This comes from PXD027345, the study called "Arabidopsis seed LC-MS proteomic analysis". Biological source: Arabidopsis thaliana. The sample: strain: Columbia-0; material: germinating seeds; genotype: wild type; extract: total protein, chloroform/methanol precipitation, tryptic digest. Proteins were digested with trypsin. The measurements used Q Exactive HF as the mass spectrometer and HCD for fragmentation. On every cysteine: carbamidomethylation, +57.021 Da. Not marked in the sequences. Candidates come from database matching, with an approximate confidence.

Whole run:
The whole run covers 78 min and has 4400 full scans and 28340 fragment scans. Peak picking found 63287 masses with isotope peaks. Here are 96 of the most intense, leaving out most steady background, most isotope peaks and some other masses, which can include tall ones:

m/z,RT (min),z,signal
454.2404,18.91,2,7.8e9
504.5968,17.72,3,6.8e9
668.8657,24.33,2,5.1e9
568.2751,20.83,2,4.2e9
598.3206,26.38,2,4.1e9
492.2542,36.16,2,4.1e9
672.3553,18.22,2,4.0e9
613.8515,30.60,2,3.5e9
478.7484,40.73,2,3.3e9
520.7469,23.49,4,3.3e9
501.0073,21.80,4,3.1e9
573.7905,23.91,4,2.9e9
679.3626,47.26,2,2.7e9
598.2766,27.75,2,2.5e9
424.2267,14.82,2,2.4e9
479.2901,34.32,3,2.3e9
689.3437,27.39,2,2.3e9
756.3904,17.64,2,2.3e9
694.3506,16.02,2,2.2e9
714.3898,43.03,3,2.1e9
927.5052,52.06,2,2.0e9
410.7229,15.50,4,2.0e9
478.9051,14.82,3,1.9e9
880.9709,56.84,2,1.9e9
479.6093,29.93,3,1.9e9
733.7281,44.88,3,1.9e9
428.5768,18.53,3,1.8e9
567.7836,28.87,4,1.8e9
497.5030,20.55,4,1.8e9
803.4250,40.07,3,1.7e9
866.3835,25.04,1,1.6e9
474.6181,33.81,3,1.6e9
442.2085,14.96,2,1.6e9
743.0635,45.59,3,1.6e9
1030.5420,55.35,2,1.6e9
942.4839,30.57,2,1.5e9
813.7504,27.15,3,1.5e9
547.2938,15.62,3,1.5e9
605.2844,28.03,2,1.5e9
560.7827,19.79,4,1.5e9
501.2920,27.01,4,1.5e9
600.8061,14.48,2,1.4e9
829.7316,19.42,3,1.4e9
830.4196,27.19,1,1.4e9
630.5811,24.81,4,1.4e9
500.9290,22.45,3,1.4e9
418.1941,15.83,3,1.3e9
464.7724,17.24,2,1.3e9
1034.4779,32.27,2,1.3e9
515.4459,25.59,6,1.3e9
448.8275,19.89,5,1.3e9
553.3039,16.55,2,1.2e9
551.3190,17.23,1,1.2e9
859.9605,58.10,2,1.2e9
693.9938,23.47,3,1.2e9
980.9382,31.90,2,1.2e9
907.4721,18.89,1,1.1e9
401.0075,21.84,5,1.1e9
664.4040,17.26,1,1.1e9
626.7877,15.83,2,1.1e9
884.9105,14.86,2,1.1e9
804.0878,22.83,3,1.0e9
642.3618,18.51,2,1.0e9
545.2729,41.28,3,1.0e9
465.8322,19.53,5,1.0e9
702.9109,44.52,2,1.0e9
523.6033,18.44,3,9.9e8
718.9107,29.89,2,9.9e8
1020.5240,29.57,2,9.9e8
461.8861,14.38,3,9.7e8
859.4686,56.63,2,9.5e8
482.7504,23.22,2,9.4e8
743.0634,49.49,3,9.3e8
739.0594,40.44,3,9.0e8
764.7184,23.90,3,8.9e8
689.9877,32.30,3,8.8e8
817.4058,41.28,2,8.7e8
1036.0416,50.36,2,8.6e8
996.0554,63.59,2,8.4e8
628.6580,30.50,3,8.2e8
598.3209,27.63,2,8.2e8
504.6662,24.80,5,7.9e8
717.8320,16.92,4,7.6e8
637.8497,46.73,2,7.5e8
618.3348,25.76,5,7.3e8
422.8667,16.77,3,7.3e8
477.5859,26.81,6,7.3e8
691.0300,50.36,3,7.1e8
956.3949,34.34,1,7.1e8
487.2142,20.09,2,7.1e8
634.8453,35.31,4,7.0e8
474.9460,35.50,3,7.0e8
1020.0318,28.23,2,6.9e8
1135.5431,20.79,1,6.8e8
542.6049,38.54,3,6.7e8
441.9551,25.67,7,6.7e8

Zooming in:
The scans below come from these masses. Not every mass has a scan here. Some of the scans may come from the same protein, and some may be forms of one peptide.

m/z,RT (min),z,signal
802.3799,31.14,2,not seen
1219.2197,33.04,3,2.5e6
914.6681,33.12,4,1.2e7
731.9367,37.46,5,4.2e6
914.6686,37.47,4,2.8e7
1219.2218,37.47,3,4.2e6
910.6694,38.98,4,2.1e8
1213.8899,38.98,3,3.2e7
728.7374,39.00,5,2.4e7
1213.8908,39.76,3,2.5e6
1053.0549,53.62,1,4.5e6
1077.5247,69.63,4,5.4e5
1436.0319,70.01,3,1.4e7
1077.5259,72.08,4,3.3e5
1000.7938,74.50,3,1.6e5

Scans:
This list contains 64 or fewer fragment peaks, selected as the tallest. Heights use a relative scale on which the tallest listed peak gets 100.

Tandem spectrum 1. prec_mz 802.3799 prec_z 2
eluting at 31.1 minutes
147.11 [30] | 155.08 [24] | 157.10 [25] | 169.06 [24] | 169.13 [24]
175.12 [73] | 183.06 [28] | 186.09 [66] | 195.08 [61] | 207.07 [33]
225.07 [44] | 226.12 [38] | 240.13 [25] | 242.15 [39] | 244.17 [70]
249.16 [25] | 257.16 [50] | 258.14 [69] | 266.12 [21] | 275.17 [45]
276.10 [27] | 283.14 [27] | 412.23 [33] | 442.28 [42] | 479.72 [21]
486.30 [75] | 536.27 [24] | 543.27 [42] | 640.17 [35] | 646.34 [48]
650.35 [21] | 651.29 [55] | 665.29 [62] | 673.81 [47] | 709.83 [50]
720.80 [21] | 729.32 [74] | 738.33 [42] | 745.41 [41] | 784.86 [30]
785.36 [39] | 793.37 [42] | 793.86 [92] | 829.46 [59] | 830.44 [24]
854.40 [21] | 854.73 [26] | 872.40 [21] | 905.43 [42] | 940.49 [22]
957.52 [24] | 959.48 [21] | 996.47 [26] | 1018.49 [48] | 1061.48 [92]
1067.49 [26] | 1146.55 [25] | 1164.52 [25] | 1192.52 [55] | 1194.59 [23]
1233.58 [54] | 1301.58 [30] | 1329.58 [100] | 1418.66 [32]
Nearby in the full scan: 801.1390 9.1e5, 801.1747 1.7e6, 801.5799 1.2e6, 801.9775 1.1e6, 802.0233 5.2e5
Candidate sequences:
  GQGQSQGFRDMHQK - high, 99%
Protein: 12S seed storage protein CRB (CRB, P15456)
Ion assignments: y1 = 147.11 | b2-NH3 = 169.06 | b2 = 186.09 | y2-H2O = 257.16 | y2-NH3 = 258.14 | y2 = 275.17 | y3 = 412.23 | y4 = 543.27 | b12(2+) = 665.29 | y12(2+) = 709.83 | b13-NH3(2+) = 720.80 | b13(2+) = 729.32 | prec-H2O(2+) = 793.37 | prec-NH3(2+) = 793.86 | y8 = 1018.49 | b10 = 1061.48 | y9 = 1146.55 | a11 = 1164.52 | b11 = 1192.52 | y10 = 1233.58 | a12 = 1301.58 | b12 = 1329.58 | y12 = 1418.66

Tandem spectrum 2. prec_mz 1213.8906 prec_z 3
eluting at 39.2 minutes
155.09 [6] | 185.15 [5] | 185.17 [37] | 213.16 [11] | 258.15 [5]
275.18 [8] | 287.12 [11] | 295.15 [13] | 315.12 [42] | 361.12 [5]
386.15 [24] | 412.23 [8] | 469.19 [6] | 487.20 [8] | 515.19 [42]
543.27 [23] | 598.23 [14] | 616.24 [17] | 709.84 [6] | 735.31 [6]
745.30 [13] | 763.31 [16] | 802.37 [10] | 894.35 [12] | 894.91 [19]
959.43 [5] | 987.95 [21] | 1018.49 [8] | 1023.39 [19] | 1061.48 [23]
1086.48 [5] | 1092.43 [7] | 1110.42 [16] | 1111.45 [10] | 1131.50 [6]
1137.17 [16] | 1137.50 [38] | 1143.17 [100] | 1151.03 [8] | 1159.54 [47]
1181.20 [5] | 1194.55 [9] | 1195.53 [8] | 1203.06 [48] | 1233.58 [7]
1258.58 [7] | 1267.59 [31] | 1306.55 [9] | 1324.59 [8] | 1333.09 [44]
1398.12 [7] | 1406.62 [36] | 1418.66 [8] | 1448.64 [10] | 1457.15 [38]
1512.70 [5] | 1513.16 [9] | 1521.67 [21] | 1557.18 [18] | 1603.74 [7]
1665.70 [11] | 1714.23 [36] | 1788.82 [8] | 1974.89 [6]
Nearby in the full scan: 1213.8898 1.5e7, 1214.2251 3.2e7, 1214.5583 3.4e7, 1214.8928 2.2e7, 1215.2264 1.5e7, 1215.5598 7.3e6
Relative to scan 1, the neutral mass is about 2035.90 Da heavier. Recurring here: that scan's y3, y4, y8, y10, y12 and y12(2+).
Candidate sequences:
  VIPGCAETFMESPVFGEGQGQGQSQGFRDMHQK - high, 99%
Protein: 12S seed storage protein CRB (CRB, P15456)
Ion assignments: internal CAE = 361.12 | internal PGCA = 386.15 | y3 = 412.23 | internal PGCAE = 515.19 | y4 = 543.27 | internal PGCAET = 616.24 | y12(2+) = 709.84 | y14(2+) = 802.37 | y16(2+) = 894.91 | y17(2+) = 959.43 | y18(2+) = 987.95 | y8 = 1018.49 | y19(2+) = 1061.48 | y31(3+) = 1143.17 | y21-NH3(2+) = 1151.03 | y21(2+) = 1159.54 | y22-NH3(2+) = 1194.55 | y22(2+) = 1203.06 | y10 = 1233.58 | y23-H2O(2+) = 1258.58 | y23(2+) = 1267.59 | y24-NH3(2+) = 1324.59 | y24(2+) = 1333.09 | y25-NH3(2+) = 1398.12 | y25(2+) = 1406.62 | y12 = 1418.66 | y26-NH3(2+) = 1448.64 | y26(2+) = 1457.15 | y27-NH3(2+) = 1513.16 | y27(2+) = 1521.67 | y28(2+) = 1557.18 | y14 = 1603.74 | y30(2+) = 1665.70 | y31(2+) = 1714.23 | y16 = 1788.82 | y18 = 1974.89

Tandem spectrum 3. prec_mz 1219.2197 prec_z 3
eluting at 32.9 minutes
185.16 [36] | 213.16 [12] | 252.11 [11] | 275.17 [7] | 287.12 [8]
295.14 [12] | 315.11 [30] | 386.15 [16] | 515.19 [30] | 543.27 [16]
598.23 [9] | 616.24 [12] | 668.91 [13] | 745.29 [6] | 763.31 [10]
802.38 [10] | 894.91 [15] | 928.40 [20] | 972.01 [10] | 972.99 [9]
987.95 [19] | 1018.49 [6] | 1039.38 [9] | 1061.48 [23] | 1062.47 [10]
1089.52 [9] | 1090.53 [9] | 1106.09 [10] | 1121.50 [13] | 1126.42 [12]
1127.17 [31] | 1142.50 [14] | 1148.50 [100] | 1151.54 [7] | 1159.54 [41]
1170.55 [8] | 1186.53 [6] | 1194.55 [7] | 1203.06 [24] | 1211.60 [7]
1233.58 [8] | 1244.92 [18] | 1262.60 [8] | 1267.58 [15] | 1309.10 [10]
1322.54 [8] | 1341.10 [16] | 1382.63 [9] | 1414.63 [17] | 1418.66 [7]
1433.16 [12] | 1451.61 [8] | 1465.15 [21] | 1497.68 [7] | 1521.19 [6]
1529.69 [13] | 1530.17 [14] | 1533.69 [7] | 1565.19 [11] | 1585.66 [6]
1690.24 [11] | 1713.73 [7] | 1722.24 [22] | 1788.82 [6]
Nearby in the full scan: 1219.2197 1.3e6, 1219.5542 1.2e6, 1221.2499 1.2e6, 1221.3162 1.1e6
Against scan 2, this peptide measures about 15.99 Da heavier. The peaks in common include that scan's y14(2+), y16, y16(2+), y18(2+), y19(2+), y21(2+), y22(2+) and y23(2+). Moved by the same mass, divided by the ion's charge: scan 2's y24(2+) to 1341.10, y25(2+) to 1414.63, y26(2+) to 1465.15, y27(2+) to 1529.69, y28(2+) to 1565.19.
Candidate sequences:
  VIPGCAETFM(+15.99)ESPVFGEGQGQGQSQGFRDMHQK - high, 99%
Protein: 12S seed storage protein CRB (CRB, P15456)
Ion assignments: a2 = 185.16 | b2 = 213.16 | y2 = 275.17 | internal PGC = 315.11 | internal PGCA = 386.15 | internal PGCAE = 515.19 | y4 = 543.27 | internal PGCAET = 616.24 | y14(2+) = 802.38 | y16(2+) = 894.91 | y18(2+) = 987.95 | y8 = 1018.49 | y19(2+) = 1061.48 | y31(3+) = 1148.50 | y21(2+) = 1159.54 | y22-NH3(2+) = 1194.55 | y22(2+) = 1203.06 | y10 = 1233.58 | y23(2+) = 1267.58 | y24-CH4SO(2+) = 1309.10 | y24(2+) = 1341.10 | y25-CH4SO(2+) = 1382.63 | y25(2+) = 1414.63 | y12 = 1418.66 | y26-CH4SO(2+) = 1433.16 | y26(2+) = 1465.15 | y27-CH4SO(2+) = 1497.68 | y27(2+) = 1529.69 | y28(2+) = 1565.19 | y31-CH4SO(2+) = 1690.24 | y31-NH3(2+) = 1713.73 | y31(2+) = 1722.24 | y16 = 1788.82

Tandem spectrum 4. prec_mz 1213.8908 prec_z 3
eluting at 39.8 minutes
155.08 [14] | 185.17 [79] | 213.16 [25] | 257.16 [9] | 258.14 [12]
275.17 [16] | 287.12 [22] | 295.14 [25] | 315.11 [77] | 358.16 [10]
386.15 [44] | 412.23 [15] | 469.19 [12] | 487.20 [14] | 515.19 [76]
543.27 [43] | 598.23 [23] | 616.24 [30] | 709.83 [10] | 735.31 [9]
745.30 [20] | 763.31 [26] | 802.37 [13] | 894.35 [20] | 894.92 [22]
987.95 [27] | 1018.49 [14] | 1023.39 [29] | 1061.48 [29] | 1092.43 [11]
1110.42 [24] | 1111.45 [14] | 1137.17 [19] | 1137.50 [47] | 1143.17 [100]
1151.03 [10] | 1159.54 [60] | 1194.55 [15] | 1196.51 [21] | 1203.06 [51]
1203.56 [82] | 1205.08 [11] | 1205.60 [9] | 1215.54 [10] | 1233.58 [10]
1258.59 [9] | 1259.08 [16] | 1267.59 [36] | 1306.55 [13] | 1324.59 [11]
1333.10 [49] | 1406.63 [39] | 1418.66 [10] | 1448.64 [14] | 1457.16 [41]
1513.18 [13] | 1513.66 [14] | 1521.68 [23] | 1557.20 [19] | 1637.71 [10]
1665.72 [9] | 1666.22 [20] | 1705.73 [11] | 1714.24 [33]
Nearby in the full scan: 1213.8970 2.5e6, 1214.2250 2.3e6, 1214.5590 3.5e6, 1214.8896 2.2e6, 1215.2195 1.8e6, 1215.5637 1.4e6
The same precursor as scan 2. The peaks in common include scan 2's y24(2+), y25(2+), y26(2+), y27(2+), y28(2+), y30(2+), y31(2+) and y31(3+).
Candidate sequences:
  VIPGCAETFMESPVFGEGQGQGQSQGFRDMHQK - high, 99%
Protein: 12S seed storage protein CRB (CRB, P15456)
Ion assignments: internal PG = 155.08 | a2 = 185.17 | b2 = 213.16 | y2-H2O = 257.16 | y2-NH3 = 258.14 | y2 = 275.17 | internal PGC = 315.11 | internal PGCA = 386.15 | y3 = 412.23 | internal PGCAE = 515.19 | y4 = 543.27 | internal PGCAET = 616.24 | y12(2+) = 709.83 | y14(2+) = 802.37 | y16(2+) = 894.92 | y18(2+) = 987.95 | y8 = 1018.49 | y19(2+) = 1061.48 | y31(3+) = 1143.17 | y21-NH3(2+) = 1151.03 | y21(2+) = 1159.54 | y22-NH3(2+) = 1194.55 | y22(2+) = 1203.06 | y22(2+)+i = 1203.56 | y10 = 1233.58 | y23-NH3(2+) = 1259.08 | y24-NH3(2+) = 1324.59 | y24(2+) = 1333.10 | y25(2+) = 1406.63 | y12 = 1418.66 | y26-NH3(2+) = 1448.64 | y26(2+) = 1457.16 | y27(2+) = 1521.68 | y28(2+) = 1557.20 | y30(2+) = 1665.72 | y30(2+)+i = 1666.22 | y31-NH3(2+) = 1705.73 | y31(2+) = 1714.24

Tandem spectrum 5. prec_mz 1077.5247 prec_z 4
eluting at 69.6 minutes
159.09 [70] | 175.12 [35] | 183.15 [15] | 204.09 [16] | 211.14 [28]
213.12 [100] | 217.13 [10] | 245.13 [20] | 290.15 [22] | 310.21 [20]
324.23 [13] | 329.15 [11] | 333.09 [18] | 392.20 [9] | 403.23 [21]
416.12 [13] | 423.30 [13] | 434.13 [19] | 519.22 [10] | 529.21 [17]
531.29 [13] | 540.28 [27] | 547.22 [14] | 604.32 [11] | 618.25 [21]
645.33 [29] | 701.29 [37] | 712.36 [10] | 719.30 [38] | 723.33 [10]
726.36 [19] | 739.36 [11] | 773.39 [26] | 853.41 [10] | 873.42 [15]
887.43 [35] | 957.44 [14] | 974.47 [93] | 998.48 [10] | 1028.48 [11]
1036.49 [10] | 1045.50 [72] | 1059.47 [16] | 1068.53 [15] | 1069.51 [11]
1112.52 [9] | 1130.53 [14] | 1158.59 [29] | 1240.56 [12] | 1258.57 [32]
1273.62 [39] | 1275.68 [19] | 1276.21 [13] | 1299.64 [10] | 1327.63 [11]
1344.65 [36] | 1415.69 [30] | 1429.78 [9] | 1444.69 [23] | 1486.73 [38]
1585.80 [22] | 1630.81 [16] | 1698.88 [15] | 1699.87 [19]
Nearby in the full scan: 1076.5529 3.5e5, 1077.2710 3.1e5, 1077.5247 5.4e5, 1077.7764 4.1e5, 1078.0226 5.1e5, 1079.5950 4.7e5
Candidate sequences:
  CGDTIATPSGVAQWFYNN(+0.98)GNEPLILVAAADLASNQNQLDR via the M+2 peak - low, 55%
  CGDTIATPSGVAQWFYNNGNEPLILVAAADLASNQNQLDR via the M+3 peak - very low, 15%
  CGDTIATPSGVAQWFYNNGN(+0.98)EPLILVAAADLASNQNQLDR via the M+2 peak - very low, 10%
  CGDTIATPSGVAQWFYN(+0.98)NGNEPLILVAAADLASNQNQLDR via the M+2 peak - very low, 10%
The 1 Da shift has two readings: isotope or deamidation.
Protein: 12S seed storage protein CRB (CRB, P15456)
Ion assignments under the best match: imm. W = 159.09 | y1 = 175.12 | internal PL-CO = 183.15 | internal PL = 211.14 | y2 = 290.15 | internal PLI = 324.23 | internal AAAD = 329.15 | b3 = 333.09 | y3 = 403.23 | b4-H2O = 416.12 | b4 = 434.13 | a5 = 519.22 | b5-H2O = 529.21 | y4 = 531.29 | internal PSGVAQ = 540.28 | b5 = 547.22 | b6 = 618.25 | y5 = 645.33 | b7-H2O = 701.29 | b7 = 719.30 | y6 = 773.39 | y7 = 887.43 | y8-NH3 = 957.44 | y8 = 974.47 | y9-NH3 = 1028.48 | y9 = 1045.50 | b12-H2O = 1112.52 | b12 = 1130.53 | y10 = 1158.59 | b13-H2O = 1240.56 | b13 = 1258.57 | y11 = 1273.62 | y12-NH3 = 1327.63 | y12 = 1344.65 | y13 = 1415.69 | y14 = 1486.73 | y15 = 1585.80 | y16 = 1698.88 | y16+i = 1699.87

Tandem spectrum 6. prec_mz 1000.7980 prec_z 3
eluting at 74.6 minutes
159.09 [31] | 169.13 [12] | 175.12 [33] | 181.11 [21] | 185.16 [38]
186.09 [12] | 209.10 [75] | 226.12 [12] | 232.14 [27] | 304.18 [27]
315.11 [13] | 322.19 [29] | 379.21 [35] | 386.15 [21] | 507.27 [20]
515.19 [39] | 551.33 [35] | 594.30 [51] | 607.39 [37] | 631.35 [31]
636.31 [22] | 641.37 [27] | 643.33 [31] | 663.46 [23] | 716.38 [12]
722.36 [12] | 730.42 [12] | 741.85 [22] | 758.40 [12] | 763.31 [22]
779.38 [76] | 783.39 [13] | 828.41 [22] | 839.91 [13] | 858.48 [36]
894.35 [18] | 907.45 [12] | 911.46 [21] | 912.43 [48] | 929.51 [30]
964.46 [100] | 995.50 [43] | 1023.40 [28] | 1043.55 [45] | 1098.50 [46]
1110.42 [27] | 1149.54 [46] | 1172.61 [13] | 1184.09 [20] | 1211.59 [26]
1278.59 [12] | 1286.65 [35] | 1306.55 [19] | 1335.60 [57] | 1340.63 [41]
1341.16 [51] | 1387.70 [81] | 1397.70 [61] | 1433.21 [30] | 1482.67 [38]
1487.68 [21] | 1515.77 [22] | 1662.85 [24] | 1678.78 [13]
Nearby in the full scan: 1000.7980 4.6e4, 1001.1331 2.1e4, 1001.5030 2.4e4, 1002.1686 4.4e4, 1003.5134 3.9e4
Relative to scan 2, this peptide measures about 639.28 Da lighter. Shifted by that mass: that scan's y8 to 379.21 (y3 here), y10 to 594.30 (y5 here), y12 to 779.38 (y7 here), y14 to 964.46 (y9 here), y16 to 1149.54 (y11 here).
Candidate sequences:
  VIPGCAETFMESPVFGEGQGQGQSQGFR - high, 99%
Protein: 12S seed storage protein CRB (CRB, P15456)
Ion assignments: y1 = 175.12 | a2 = 185.16 | y2-H2O = 304.18 | internal PGC = 315.11 | y2 = 322.19 | y3 = 379.21 | internal PGCA = 386.15 | y4 = 507.27 | internal PGCAE = 515.19 | y5 = 594.30 | y6 = 722.36 | y14(2+) = 741.85 | y7 = 779.38 | b8 = 828.41 | y16(2+) = 839.91 | y8 = 907.45 | y9 = 964.46 | y11 = 1149.54 | y12 = 1278.59 | y13 = 1335.60 | y14 = 1482.67 | y16 = 1678.78
Another precursor seems to contribute: HAIGEQFEWIEFKTNENAQVNTLAGR, 3+, precursor 1001.50. Ions: b2 = 209.10 | y2 = 232.14 | b6 = 636.31 | y7 = 730.42 | y8 = 858.48 | b8 = 912.43 | y10 = 1043.55 | b9 = 1098.50 | y11 = 1172.61 | b10 = 1211.59 | y12 = 1286.65 | b11 = 1340.63 | y13 = 1387.70 | y15 = 1662.85

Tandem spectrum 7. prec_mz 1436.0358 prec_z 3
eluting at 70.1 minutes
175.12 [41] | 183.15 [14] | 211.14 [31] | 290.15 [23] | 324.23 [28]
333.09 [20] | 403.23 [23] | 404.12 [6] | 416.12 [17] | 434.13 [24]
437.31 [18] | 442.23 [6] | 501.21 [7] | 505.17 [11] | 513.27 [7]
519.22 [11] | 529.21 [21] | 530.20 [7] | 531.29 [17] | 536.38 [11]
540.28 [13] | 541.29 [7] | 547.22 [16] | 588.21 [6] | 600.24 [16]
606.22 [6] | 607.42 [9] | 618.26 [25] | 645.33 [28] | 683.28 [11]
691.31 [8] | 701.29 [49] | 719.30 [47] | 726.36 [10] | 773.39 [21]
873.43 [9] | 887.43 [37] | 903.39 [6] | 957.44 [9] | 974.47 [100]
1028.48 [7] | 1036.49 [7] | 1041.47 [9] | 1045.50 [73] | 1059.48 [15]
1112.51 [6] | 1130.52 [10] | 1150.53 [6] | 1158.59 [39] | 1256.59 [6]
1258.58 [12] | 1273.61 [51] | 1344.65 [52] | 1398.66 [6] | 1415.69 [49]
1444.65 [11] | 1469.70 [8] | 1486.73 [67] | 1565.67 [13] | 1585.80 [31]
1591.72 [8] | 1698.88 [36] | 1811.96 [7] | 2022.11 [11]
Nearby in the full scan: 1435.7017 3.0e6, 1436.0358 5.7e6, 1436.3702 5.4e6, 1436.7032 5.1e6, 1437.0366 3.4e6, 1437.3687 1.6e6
Candidate sequences:
  CGDTIATPSGVAQWFYNNGNEPLILVAAADLASNQNQLDR via the M+2 peak - low, 60%
  CGDTIATPSGVAQWFYNN(+0.98)GNEPLILVAAADLASNQNQLDR via the M+1 peak - very low, 25%
  CGDTIATPSGVAQWFYN(+0.98)NGNEPLILVAAADLASNQNQLDR via the M+1 peak - very low, 5%
  CGDTIATPSGVAQWFYNNGN(+0.98)EPLILVAAADLASNQNQLDR via the M+1 peak - very low, 5%
The 1 Da shift has two readings: isotope or deamidation.
Protein: 12S seed storage protein CRB (CRB, P15456)
Ion assignments under the best match: y1 = 175.12 | internal PL-CO = 183.15 | internal PL = 211.14 | y2 = 290.15 | internal PLI = 324.23 | b3 = 333.09 | y3 = 403.23 | b4-H2O = 416.12 | b4 = 434.13 | internal PLIL = 437.31 | a5 = 519.22 | b5-H2O = 529.21 | y4 = 531.29 | internal PLILV = 536.38 | internal PSGVAQ = 540.28 | b5 = 547.22 | b6-H2O = 600.24 | internal PLILVA = 607.42 | b6 = 618.26 | y5 = 645.33 | a7 = 691.31 | b7-H2O = 701.29 | b7 = 719.30 | y6 = 773.39 | y7 = 887.43 | b9 = 903.39 | y8-NH3 = 957.44 | y8 = 974.47 | y9-NH3 = 1028.48 | b11-H2O = 1041.47 | y9 = 1045.50 | b11 = 1059.48 | b12-H2O = 1112.51 | b12 = 1130.52 | y10 = 1158.59 | y11-NH3 = 1256.59 | b13 = 1258.58 | y11 = 1273.61 | y12 = 1344.65 | y13-NH3 = 1398.66 | y13 = 1415.69 | b14 = 1444.65 | y14-NH3 = 1469.70 | y14 = 1486.73 | y15 = 1585.80 | b15 = 1591.72 | y16 = 1698.88 | y17 = 1811.96 | y19 = 2022.11

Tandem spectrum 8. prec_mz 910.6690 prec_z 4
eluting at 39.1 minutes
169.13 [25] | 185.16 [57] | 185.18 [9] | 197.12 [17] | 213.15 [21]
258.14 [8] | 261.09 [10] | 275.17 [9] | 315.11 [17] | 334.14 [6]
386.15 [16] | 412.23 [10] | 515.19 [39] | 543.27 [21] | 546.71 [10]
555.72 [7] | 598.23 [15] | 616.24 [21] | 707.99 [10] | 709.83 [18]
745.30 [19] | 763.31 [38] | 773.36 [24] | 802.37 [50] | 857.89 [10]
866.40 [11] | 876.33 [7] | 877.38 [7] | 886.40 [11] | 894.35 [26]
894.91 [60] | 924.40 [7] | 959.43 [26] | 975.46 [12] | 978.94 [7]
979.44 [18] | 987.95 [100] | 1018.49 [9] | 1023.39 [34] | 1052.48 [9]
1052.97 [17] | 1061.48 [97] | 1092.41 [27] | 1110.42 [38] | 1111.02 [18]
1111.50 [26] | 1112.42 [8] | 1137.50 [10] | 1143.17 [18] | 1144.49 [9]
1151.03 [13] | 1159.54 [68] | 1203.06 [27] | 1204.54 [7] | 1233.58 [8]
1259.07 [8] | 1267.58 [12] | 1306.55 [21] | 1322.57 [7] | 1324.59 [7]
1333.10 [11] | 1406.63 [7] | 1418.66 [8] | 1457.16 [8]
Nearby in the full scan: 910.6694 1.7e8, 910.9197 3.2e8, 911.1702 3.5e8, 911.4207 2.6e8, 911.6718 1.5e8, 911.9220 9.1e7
The same neutral mass as scan 2, in a different charge state and at about the same time. The peaks in common include scan 2's y19(2+), y21(2+), y22(2+), y23(2+), y24(2+), y25(2+), y26(2+) and y31(3+).
Candidate sequences:
  VIPGCAETFMESPVFGEGQGQGQSQGFRDMHQK - high, 99%
Protein: 12S seed storage protein CRB (CRB, P15456)
Ion assignments: y2-NH3 = 258.14 | internal PGC = 315.11 | internal FGE = 334.14 | internal PGCA = 386.15 | y3 = 412.23 | internal PGCAE = 515.19 | y4 = 543.27 | internal PGCAET = 616.24 | y19(3+) = 707.99 | y12(2+) = 709.83 | y21(3+) = 773.36 | y14(2+) = 802.37 | y15-NH3(2+) = 857.89 | y15(2+) = 866.40 | y16-NH3(2+) = 886.40 | y16(2+) = 894.91 | y17(2+) = 959.43 | b9 = 975.46 | y18-H2O(2+) = 978.94 | y18-NH3(2+) = 979.44 | y18(2+) = 987.95 | y8 = 1018.49 | y19-H2O(2+) = 1052.48 | y19-NH3(2+) = 1052.97 | y19(2+) = 1061.48 | y20(2+) = 1111.02 | y31(3+) = 1143.17 | y21-NH3(2+) = 1151.03 | y21(2+) = 1159.54 | y22(2+) = 1203.06 | y10 = 1233.58 | y23-NH3(2+) = 1259.07 | y23(2+) = 1267.58 | b12 = 1322.57 | y24-NH3(2+) = 1324.59 | y24(2+) = 1333.10 | y25(2+) = 1406.63 | y12 = 1418.66 | y26(2+) = 1457.16

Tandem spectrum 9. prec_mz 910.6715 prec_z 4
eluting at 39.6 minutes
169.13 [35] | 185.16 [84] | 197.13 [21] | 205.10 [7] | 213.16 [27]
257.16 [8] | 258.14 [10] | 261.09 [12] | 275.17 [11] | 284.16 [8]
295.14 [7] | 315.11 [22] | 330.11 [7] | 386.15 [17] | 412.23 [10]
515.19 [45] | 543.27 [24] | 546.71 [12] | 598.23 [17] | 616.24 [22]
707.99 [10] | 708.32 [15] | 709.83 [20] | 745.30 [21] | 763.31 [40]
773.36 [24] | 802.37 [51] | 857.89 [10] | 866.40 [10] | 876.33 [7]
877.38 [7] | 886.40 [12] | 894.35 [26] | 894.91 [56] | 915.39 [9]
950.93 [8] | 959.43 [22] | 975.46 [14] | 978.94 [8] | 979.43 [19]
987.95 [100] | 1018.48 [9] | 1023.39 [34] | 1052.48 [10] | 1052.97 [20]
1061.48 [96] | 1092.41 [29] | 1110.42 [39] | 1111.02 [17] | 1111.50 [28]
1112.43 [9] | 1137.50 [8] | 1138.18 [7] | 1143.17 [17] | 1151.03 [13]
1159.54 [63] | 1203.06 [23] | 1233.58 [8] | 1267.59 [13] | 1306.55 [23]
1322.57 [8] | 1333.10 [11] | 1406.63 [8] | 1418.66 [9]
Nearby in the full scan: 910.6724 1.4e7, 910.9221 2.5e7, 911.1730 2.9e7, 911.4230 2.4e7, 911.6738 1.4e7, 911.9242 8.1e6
Same neutral mass as scan 4, in a different charge state and at about the same time. Recurring here: that scan's y16(2+), y18(2+), y19(2+), y21(2+), y22(2+), y24(2+), y25(2+) and y31(3+).
Candidate sequences:
  VIPGCAETFMESPVFGEGQGQGQSQGFRDMHQK - high, 99%
Protein: 12S seed storage protein CRB (CRB, P15456)
Ion assignments: internal PV-CO = 169.13 | a2 = 185.16 | internal PV = 197.13 | internal FG = 205.10 | b2 = 213.16 | y2-H2O = 257.16 | y2-NH3 = 258.14 | internal ME = 261.09 | y2 = 275.17 | internal SPV = 284.16 | internal PGC = 315.11 | internal PGCA = 386.15 | y3 = 412.23 | internal PGCAE = 515.19 | y4 = 543.27 | internal PGCAET = 616.24 | y19(3+) = 707.99 | y19(3+)+i = 708.32 | y12(2+) = 709.83 | y21(3+) = 773.36 | y14(2+) = 802.37 | y15-NH3(2+) = 857.89 | y15(2+) = 866.40 | y16-NH3(2+) = 886.40 | y16(2+) = 894.91 | y17-NH3(2+) = 950.93 | y17(2+) = 959.43 | b9 = 975.46 | y18-H2O(2+) = 978.94 | y18-NH3(2+) = 979.43 | y18(2+) = 987.95 | y8 = 1018.48 | y19-H2O(2+) = 1052.48 | y19-NH3(2+) = 1052.97 | y19(2+) = 1061.48 | y20(2+) = 1111.02 | y31(3+) = 1143.17 | y21-NH3(2+) = 1151.03 | y21(2+) = 1159.54 | y22(2+) = 1203.06 | y10 = 1233.58 | y23(2+) = 1267.59 | b12 = 1322.57 | y24(2+) = 1333.10 | y25(2+) = 1406.63 | y12 = 1418.66

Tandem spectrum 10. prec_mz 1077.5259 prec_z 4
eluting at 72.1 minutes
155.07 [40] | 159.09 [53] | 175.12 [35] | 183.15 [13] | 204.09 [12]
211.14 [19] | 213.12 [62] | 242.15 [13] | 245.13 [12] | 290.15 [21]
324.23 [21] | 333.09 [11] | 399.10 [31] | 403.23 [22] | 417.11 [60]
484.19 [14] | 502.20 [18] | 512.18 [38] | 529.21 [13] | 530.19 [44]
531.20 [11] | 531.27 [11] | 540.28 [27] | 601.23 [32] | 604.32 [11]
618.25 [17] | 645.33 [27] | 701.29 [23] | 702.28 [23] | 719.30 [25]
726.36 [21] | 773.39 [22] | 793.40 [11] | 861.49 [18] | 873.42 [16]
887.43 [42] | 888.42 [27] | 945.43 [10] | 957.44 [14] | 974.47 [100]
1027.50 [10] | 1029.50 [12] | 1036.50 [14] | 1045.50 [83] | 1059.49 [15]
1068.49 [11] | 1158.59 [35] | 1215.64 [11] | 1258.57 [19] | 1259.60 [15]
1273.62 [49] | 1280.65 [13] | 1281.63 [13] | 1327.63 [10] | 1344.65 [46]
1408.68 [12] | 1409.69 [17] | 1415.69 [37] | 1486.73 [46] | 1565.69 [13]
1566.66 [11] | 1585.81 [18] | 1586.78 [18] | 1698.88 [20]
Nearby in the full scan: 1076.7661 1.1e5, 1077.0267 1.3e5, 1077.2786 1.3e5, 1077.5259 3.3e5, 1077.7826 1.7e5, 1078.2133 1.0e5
Candidate sequences:
  CGDTIATPSGVAQWFYNN(+0.98)GNEPLILVAAADLASNQNQLDR via the M+2 peak - low, 45%
  CGDTIATPSGVAQWFYNNGNEPLILVAAADLASNQNQLDR via the M+3 peak - very low, 25%
  CGDTIATPSGVAQWFYNNGN(+0.98)EPLILVAAADLASNQNQLDR via the M+2 peak - very low, 10%
  CGDTIATPSGVAQWFYN(+0.98)NGNEPLILVAAADLASNQNQLDR via the M+2 peak - very low, 10%
The 1 Da shift has two readings: isotope or deamidation.
Protein: 12S seed storage protein CRB (CRB, P15456)
Ion assignments under the best match: imm. W = 159.09 | y1 = 175.12 | internal PL-CO = 183.15 | internal PL = 211.14 | internal QL = 242.15 | y2 = 290.15 | internal PLI = 324.23 | b3 = 333.09 | y3 = 403.23 | b5-H2O = 529.21 | internal PSGVAQ = 540.28 | b6 = 618.25 | y5 = 645.33 | b7-H2O = 701.29 | b7 = 719.30 | y6 = 773.39 | y15(2+) = 793.40 | y7 = 887.43 | y8-NH3 = 957.44 | y8 = 974.47 | y9-H2O = 1027.50 | y9 = 1045.50 | b11 = 1059.49 | y10 = 1158.59 | b13 = 1258.57 | y11 = 1273.62 | y12-NH3 = 1327.63 | y12 = 1344.65 | y13 = 1415.69 | y14 = 1486.73 | y15 = 1585.81 | y16 = 1698.88

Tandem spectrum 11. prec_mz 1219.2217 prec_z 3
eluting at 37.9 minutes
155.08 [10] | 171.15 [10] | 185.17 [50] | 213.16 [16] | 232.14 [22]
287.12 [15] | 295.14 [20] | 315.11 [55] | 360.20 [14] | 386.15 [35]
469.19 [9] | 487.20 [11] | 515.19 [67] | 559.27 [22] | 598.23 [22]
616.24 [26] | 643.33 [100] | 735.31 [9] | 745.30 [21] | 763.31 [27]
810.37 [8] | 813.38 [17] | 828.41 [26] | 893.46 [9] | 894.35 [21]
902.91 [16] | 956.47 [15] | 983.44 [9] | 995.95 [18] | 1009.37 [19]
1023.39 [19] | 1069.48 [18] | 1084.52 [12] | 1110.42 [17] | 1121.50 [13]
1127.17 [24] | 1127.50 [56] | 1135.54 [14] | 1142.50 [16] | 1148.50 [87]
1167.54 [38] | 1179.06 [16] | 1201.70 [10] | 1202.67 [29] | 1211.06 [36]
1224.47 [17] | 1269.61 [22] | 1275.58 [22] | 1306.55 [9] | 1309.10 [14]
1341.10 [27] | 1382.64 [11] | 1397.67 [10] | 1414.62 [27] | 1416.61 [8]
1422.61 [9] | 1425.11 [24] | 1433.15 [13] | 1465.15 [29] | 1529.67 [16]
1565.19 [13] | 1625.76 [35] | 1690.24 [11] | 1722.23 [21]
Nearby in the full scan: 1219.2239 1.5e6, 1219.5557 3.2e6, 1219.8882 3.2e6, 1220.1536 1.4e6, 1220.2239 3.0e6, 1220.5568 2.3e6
The same precursor as scan 3, but 5 min later. A modification may sit on another residue here, which would move the fragments between the two sites. The peaks in common include scan 3's b2, y24(2+), y25(2+), y26(2+), y27(2+), y28(2+), y31(2+) and y31(3+).
Candidate sequences:
  VIPGCAETFMESPVFGEGQGQGQSQGFRDM(+15.99)HQK - fairly high, 90%
Protein: 12S seed storage protein CRB (CRB, P15456)
Ion assignments: a2 = 185.17 | b2 = 213.16 | internal PGC = 315.11 | internal PGCA = 386.15 | internal PGCAE = 515.19 | y4 = 559.27 | internal PGCAET = 616.24 | y14(2+) = 810.37 | y16(2+) = 902.91 | y18(2+) = 995.95 | y19(2+) = 1069.48 | y21-CH4SO(2+) = 1135.54 | y31(3+) = 1148.50 | y21(2+) = 1167.54 | y22-CH4SO(2+) = 1179.06 | y22(2+) = 1211.06 | y23(2+) = 1275.58 | y24-CH4SO(2+) = 1309.10 | y24(2+) = 1341.10 | y25-CH4SO(2+) = 1382.64 | y25(2+) = 1414.62 | y26-CH4SO(2+) = 1433.15 | y26(2+) = 1465.15 | y27(2+) = 1529.67 | y28(2+) = 1565.19 | y31(2+) = 1722.23

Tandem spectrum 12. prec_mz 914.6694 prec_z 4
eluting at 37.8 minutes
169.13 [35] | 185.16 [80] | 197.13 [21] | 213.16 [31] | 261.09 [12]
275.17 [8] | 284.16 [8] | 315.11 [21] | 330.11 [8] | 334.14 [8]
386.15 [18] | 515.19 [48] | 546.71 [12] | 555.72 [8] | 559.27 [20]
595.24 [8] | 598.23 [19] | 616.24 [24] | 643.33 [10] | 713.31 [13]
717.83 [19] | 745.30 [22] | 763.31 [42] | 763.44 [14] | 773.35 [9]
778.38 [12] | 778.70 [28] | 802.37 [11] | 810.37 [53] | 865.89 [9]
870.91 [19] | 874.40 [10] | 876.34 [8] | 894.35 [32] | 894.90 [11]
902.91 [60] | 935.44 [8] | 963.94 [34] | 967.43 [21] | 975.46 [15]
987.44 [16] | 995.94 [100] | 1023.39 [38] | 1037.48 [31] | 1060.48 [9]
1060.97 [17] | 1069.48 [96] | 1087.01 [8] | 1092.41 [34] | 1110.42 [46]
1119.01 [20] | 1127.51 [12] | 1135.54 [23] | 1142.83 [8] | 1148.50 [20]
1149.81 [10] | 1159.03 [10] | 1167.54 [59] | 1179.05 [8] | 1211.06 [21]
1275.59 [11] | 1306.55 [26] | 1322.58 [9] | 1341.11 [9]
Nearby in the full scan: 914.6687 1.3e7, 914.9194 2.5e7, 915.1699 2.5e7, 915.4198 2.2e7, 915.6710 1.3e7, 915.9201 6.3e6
The same neutral mass as scan 11, in a different charge state and at about the same time. Shared peaks include scan 11's y16(2+), y18(2+), y19(2+), y21(2+), y22(2+), y23(2+), y24(2+) and y31(3+).
Candidate sequences:
  VIPGCAETFMESPVFGEGQGQGQSQGFRDM(+15.99)HQK - fairly high, 90%
Protein: 12S seed storage protein CRB (CRB, P15456)
Ion assignments: internal PV-CO = 169.13 | a2 = 185.16 | internal PV = 197.13 | b2 = 213.16 | internal ME = 261.09 | y2 = 275.17 | internal SPV = 284.16 | internal PGC = 315.11 | internal FGE = 334.14 | internal PGCA = 386.15 | internal PGCAE = 515.19 | y4 = 559.27 | internal PGCAET = 616.24 | y19(3+) = 713.31 | y12(2+) = 717.83 | y13-NH3(2+) = 773.35 | y14-CH4SO(2+) = 778.38 | y21(3+) = 778.70 | y14(2+) = 810.37 | y15-NH3(2+) = 865.89 | y16-CH4SO(2+) = 870.91 | y15(2+) = 874.40 | y16(2+) = 902.91 | y17-CH4SO(2+) = 935.44 | y18-CH4SO(2+) = 963.94 | y17(2+) = 967.43 | b9 = 975.46 | y18-NH3(2+) = 987.44 | y18(2+) = 995.94 | y19-CH4SO(2+) = 1037.48 | y19-H2O(2+) = 1060.48 | y19-NH3(2+) = 1060.97 | y19(2+) = 1069.48 | y20-CH4SO(2+) = 1087.01 | y20(2+) = 1119.01 | y21-CH4SO(2+) = 1135.54 | y31(3+) = 1148.50 | y21-NH3(2+) = 1159.03 | y21(2+) = 1167.54 | y22-CH4SO(2+) = 1179.05 | y22(2+) = 1211.06 | y23(2+) = 1275.59 | b12 = 1322.58 | y24(2+) = 1341.11

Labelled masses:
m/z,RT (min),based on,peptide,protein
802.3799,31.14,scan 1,GQGQSQGFRDMHQK,CRB
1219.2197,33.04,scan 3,VIPGCAETFM(+15.99)ESPVFGEGQGQGQSQGFRDMHQK,CRB
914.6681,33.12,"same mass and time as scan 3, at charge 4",VIPGCAETFM(+15.99)ESPVFGEGQGQGQSQGFRDMHQK,CRB
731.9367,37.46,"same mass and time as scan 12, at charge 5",VIPGCAETFMESPVFGEGQGQGQSQGFRDM(+15.99)HQK,CRB
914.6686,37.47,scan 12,VIPGCAETFMESPVFGEGQGQGQSQGFRDM(+15.99)HQK,CRB
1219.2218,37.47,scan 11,VIPGCAETFMESPVFGEGQGQGQSQGFRDM(+15.99)HQK,CRB
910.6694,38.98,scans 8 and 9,VIPGCAETFMESPVFGEGQGQGQSQGFRDMHQK,CRB
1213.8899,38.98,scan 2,VIPGCAETFMESPVFGEGQGQGQSQGFRDMHQK,CRB
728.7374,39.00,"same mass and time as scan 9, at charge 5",VIPGCAETFMESPVFGEGQGQGQSQGFRDMHQK,CRB
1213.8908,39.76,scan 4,VIPGCAETFMESPVFGEGQGQGQSQGFRDMHQK,CRB
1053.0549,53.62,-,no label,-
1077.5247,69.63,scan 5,CGDTIATPSGVAQWFYNN(+0.98)GNEPLILVAAADLASNQNQLDR via the M+2 peak (uncertain),CRB
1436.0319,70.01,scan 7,CGDTIATPSGVAQWFYNNGNEPLILVAAADLASNQNQLDR via the M+2 peak (uncertain),CRB
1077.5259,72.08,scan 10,CGDTIATPSGVAQWFYNN(+0.98)GNEPLILVAAADLASNQNQLDR via the M+2 peak (uncertain),CRB
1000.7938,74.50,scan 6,VIPGCAETFMESPVFGEGQGQGQSQGFR,CRB

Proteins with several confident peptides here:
- Scans 1, 2, 3, 4, 5, 6, 7, 8, 9, 10, 11 and 12: 4 peptides of 12S seed storage protein CRB (CRB, P15456). These scans cover residues 102-134 and 140-179 of its 455 residues.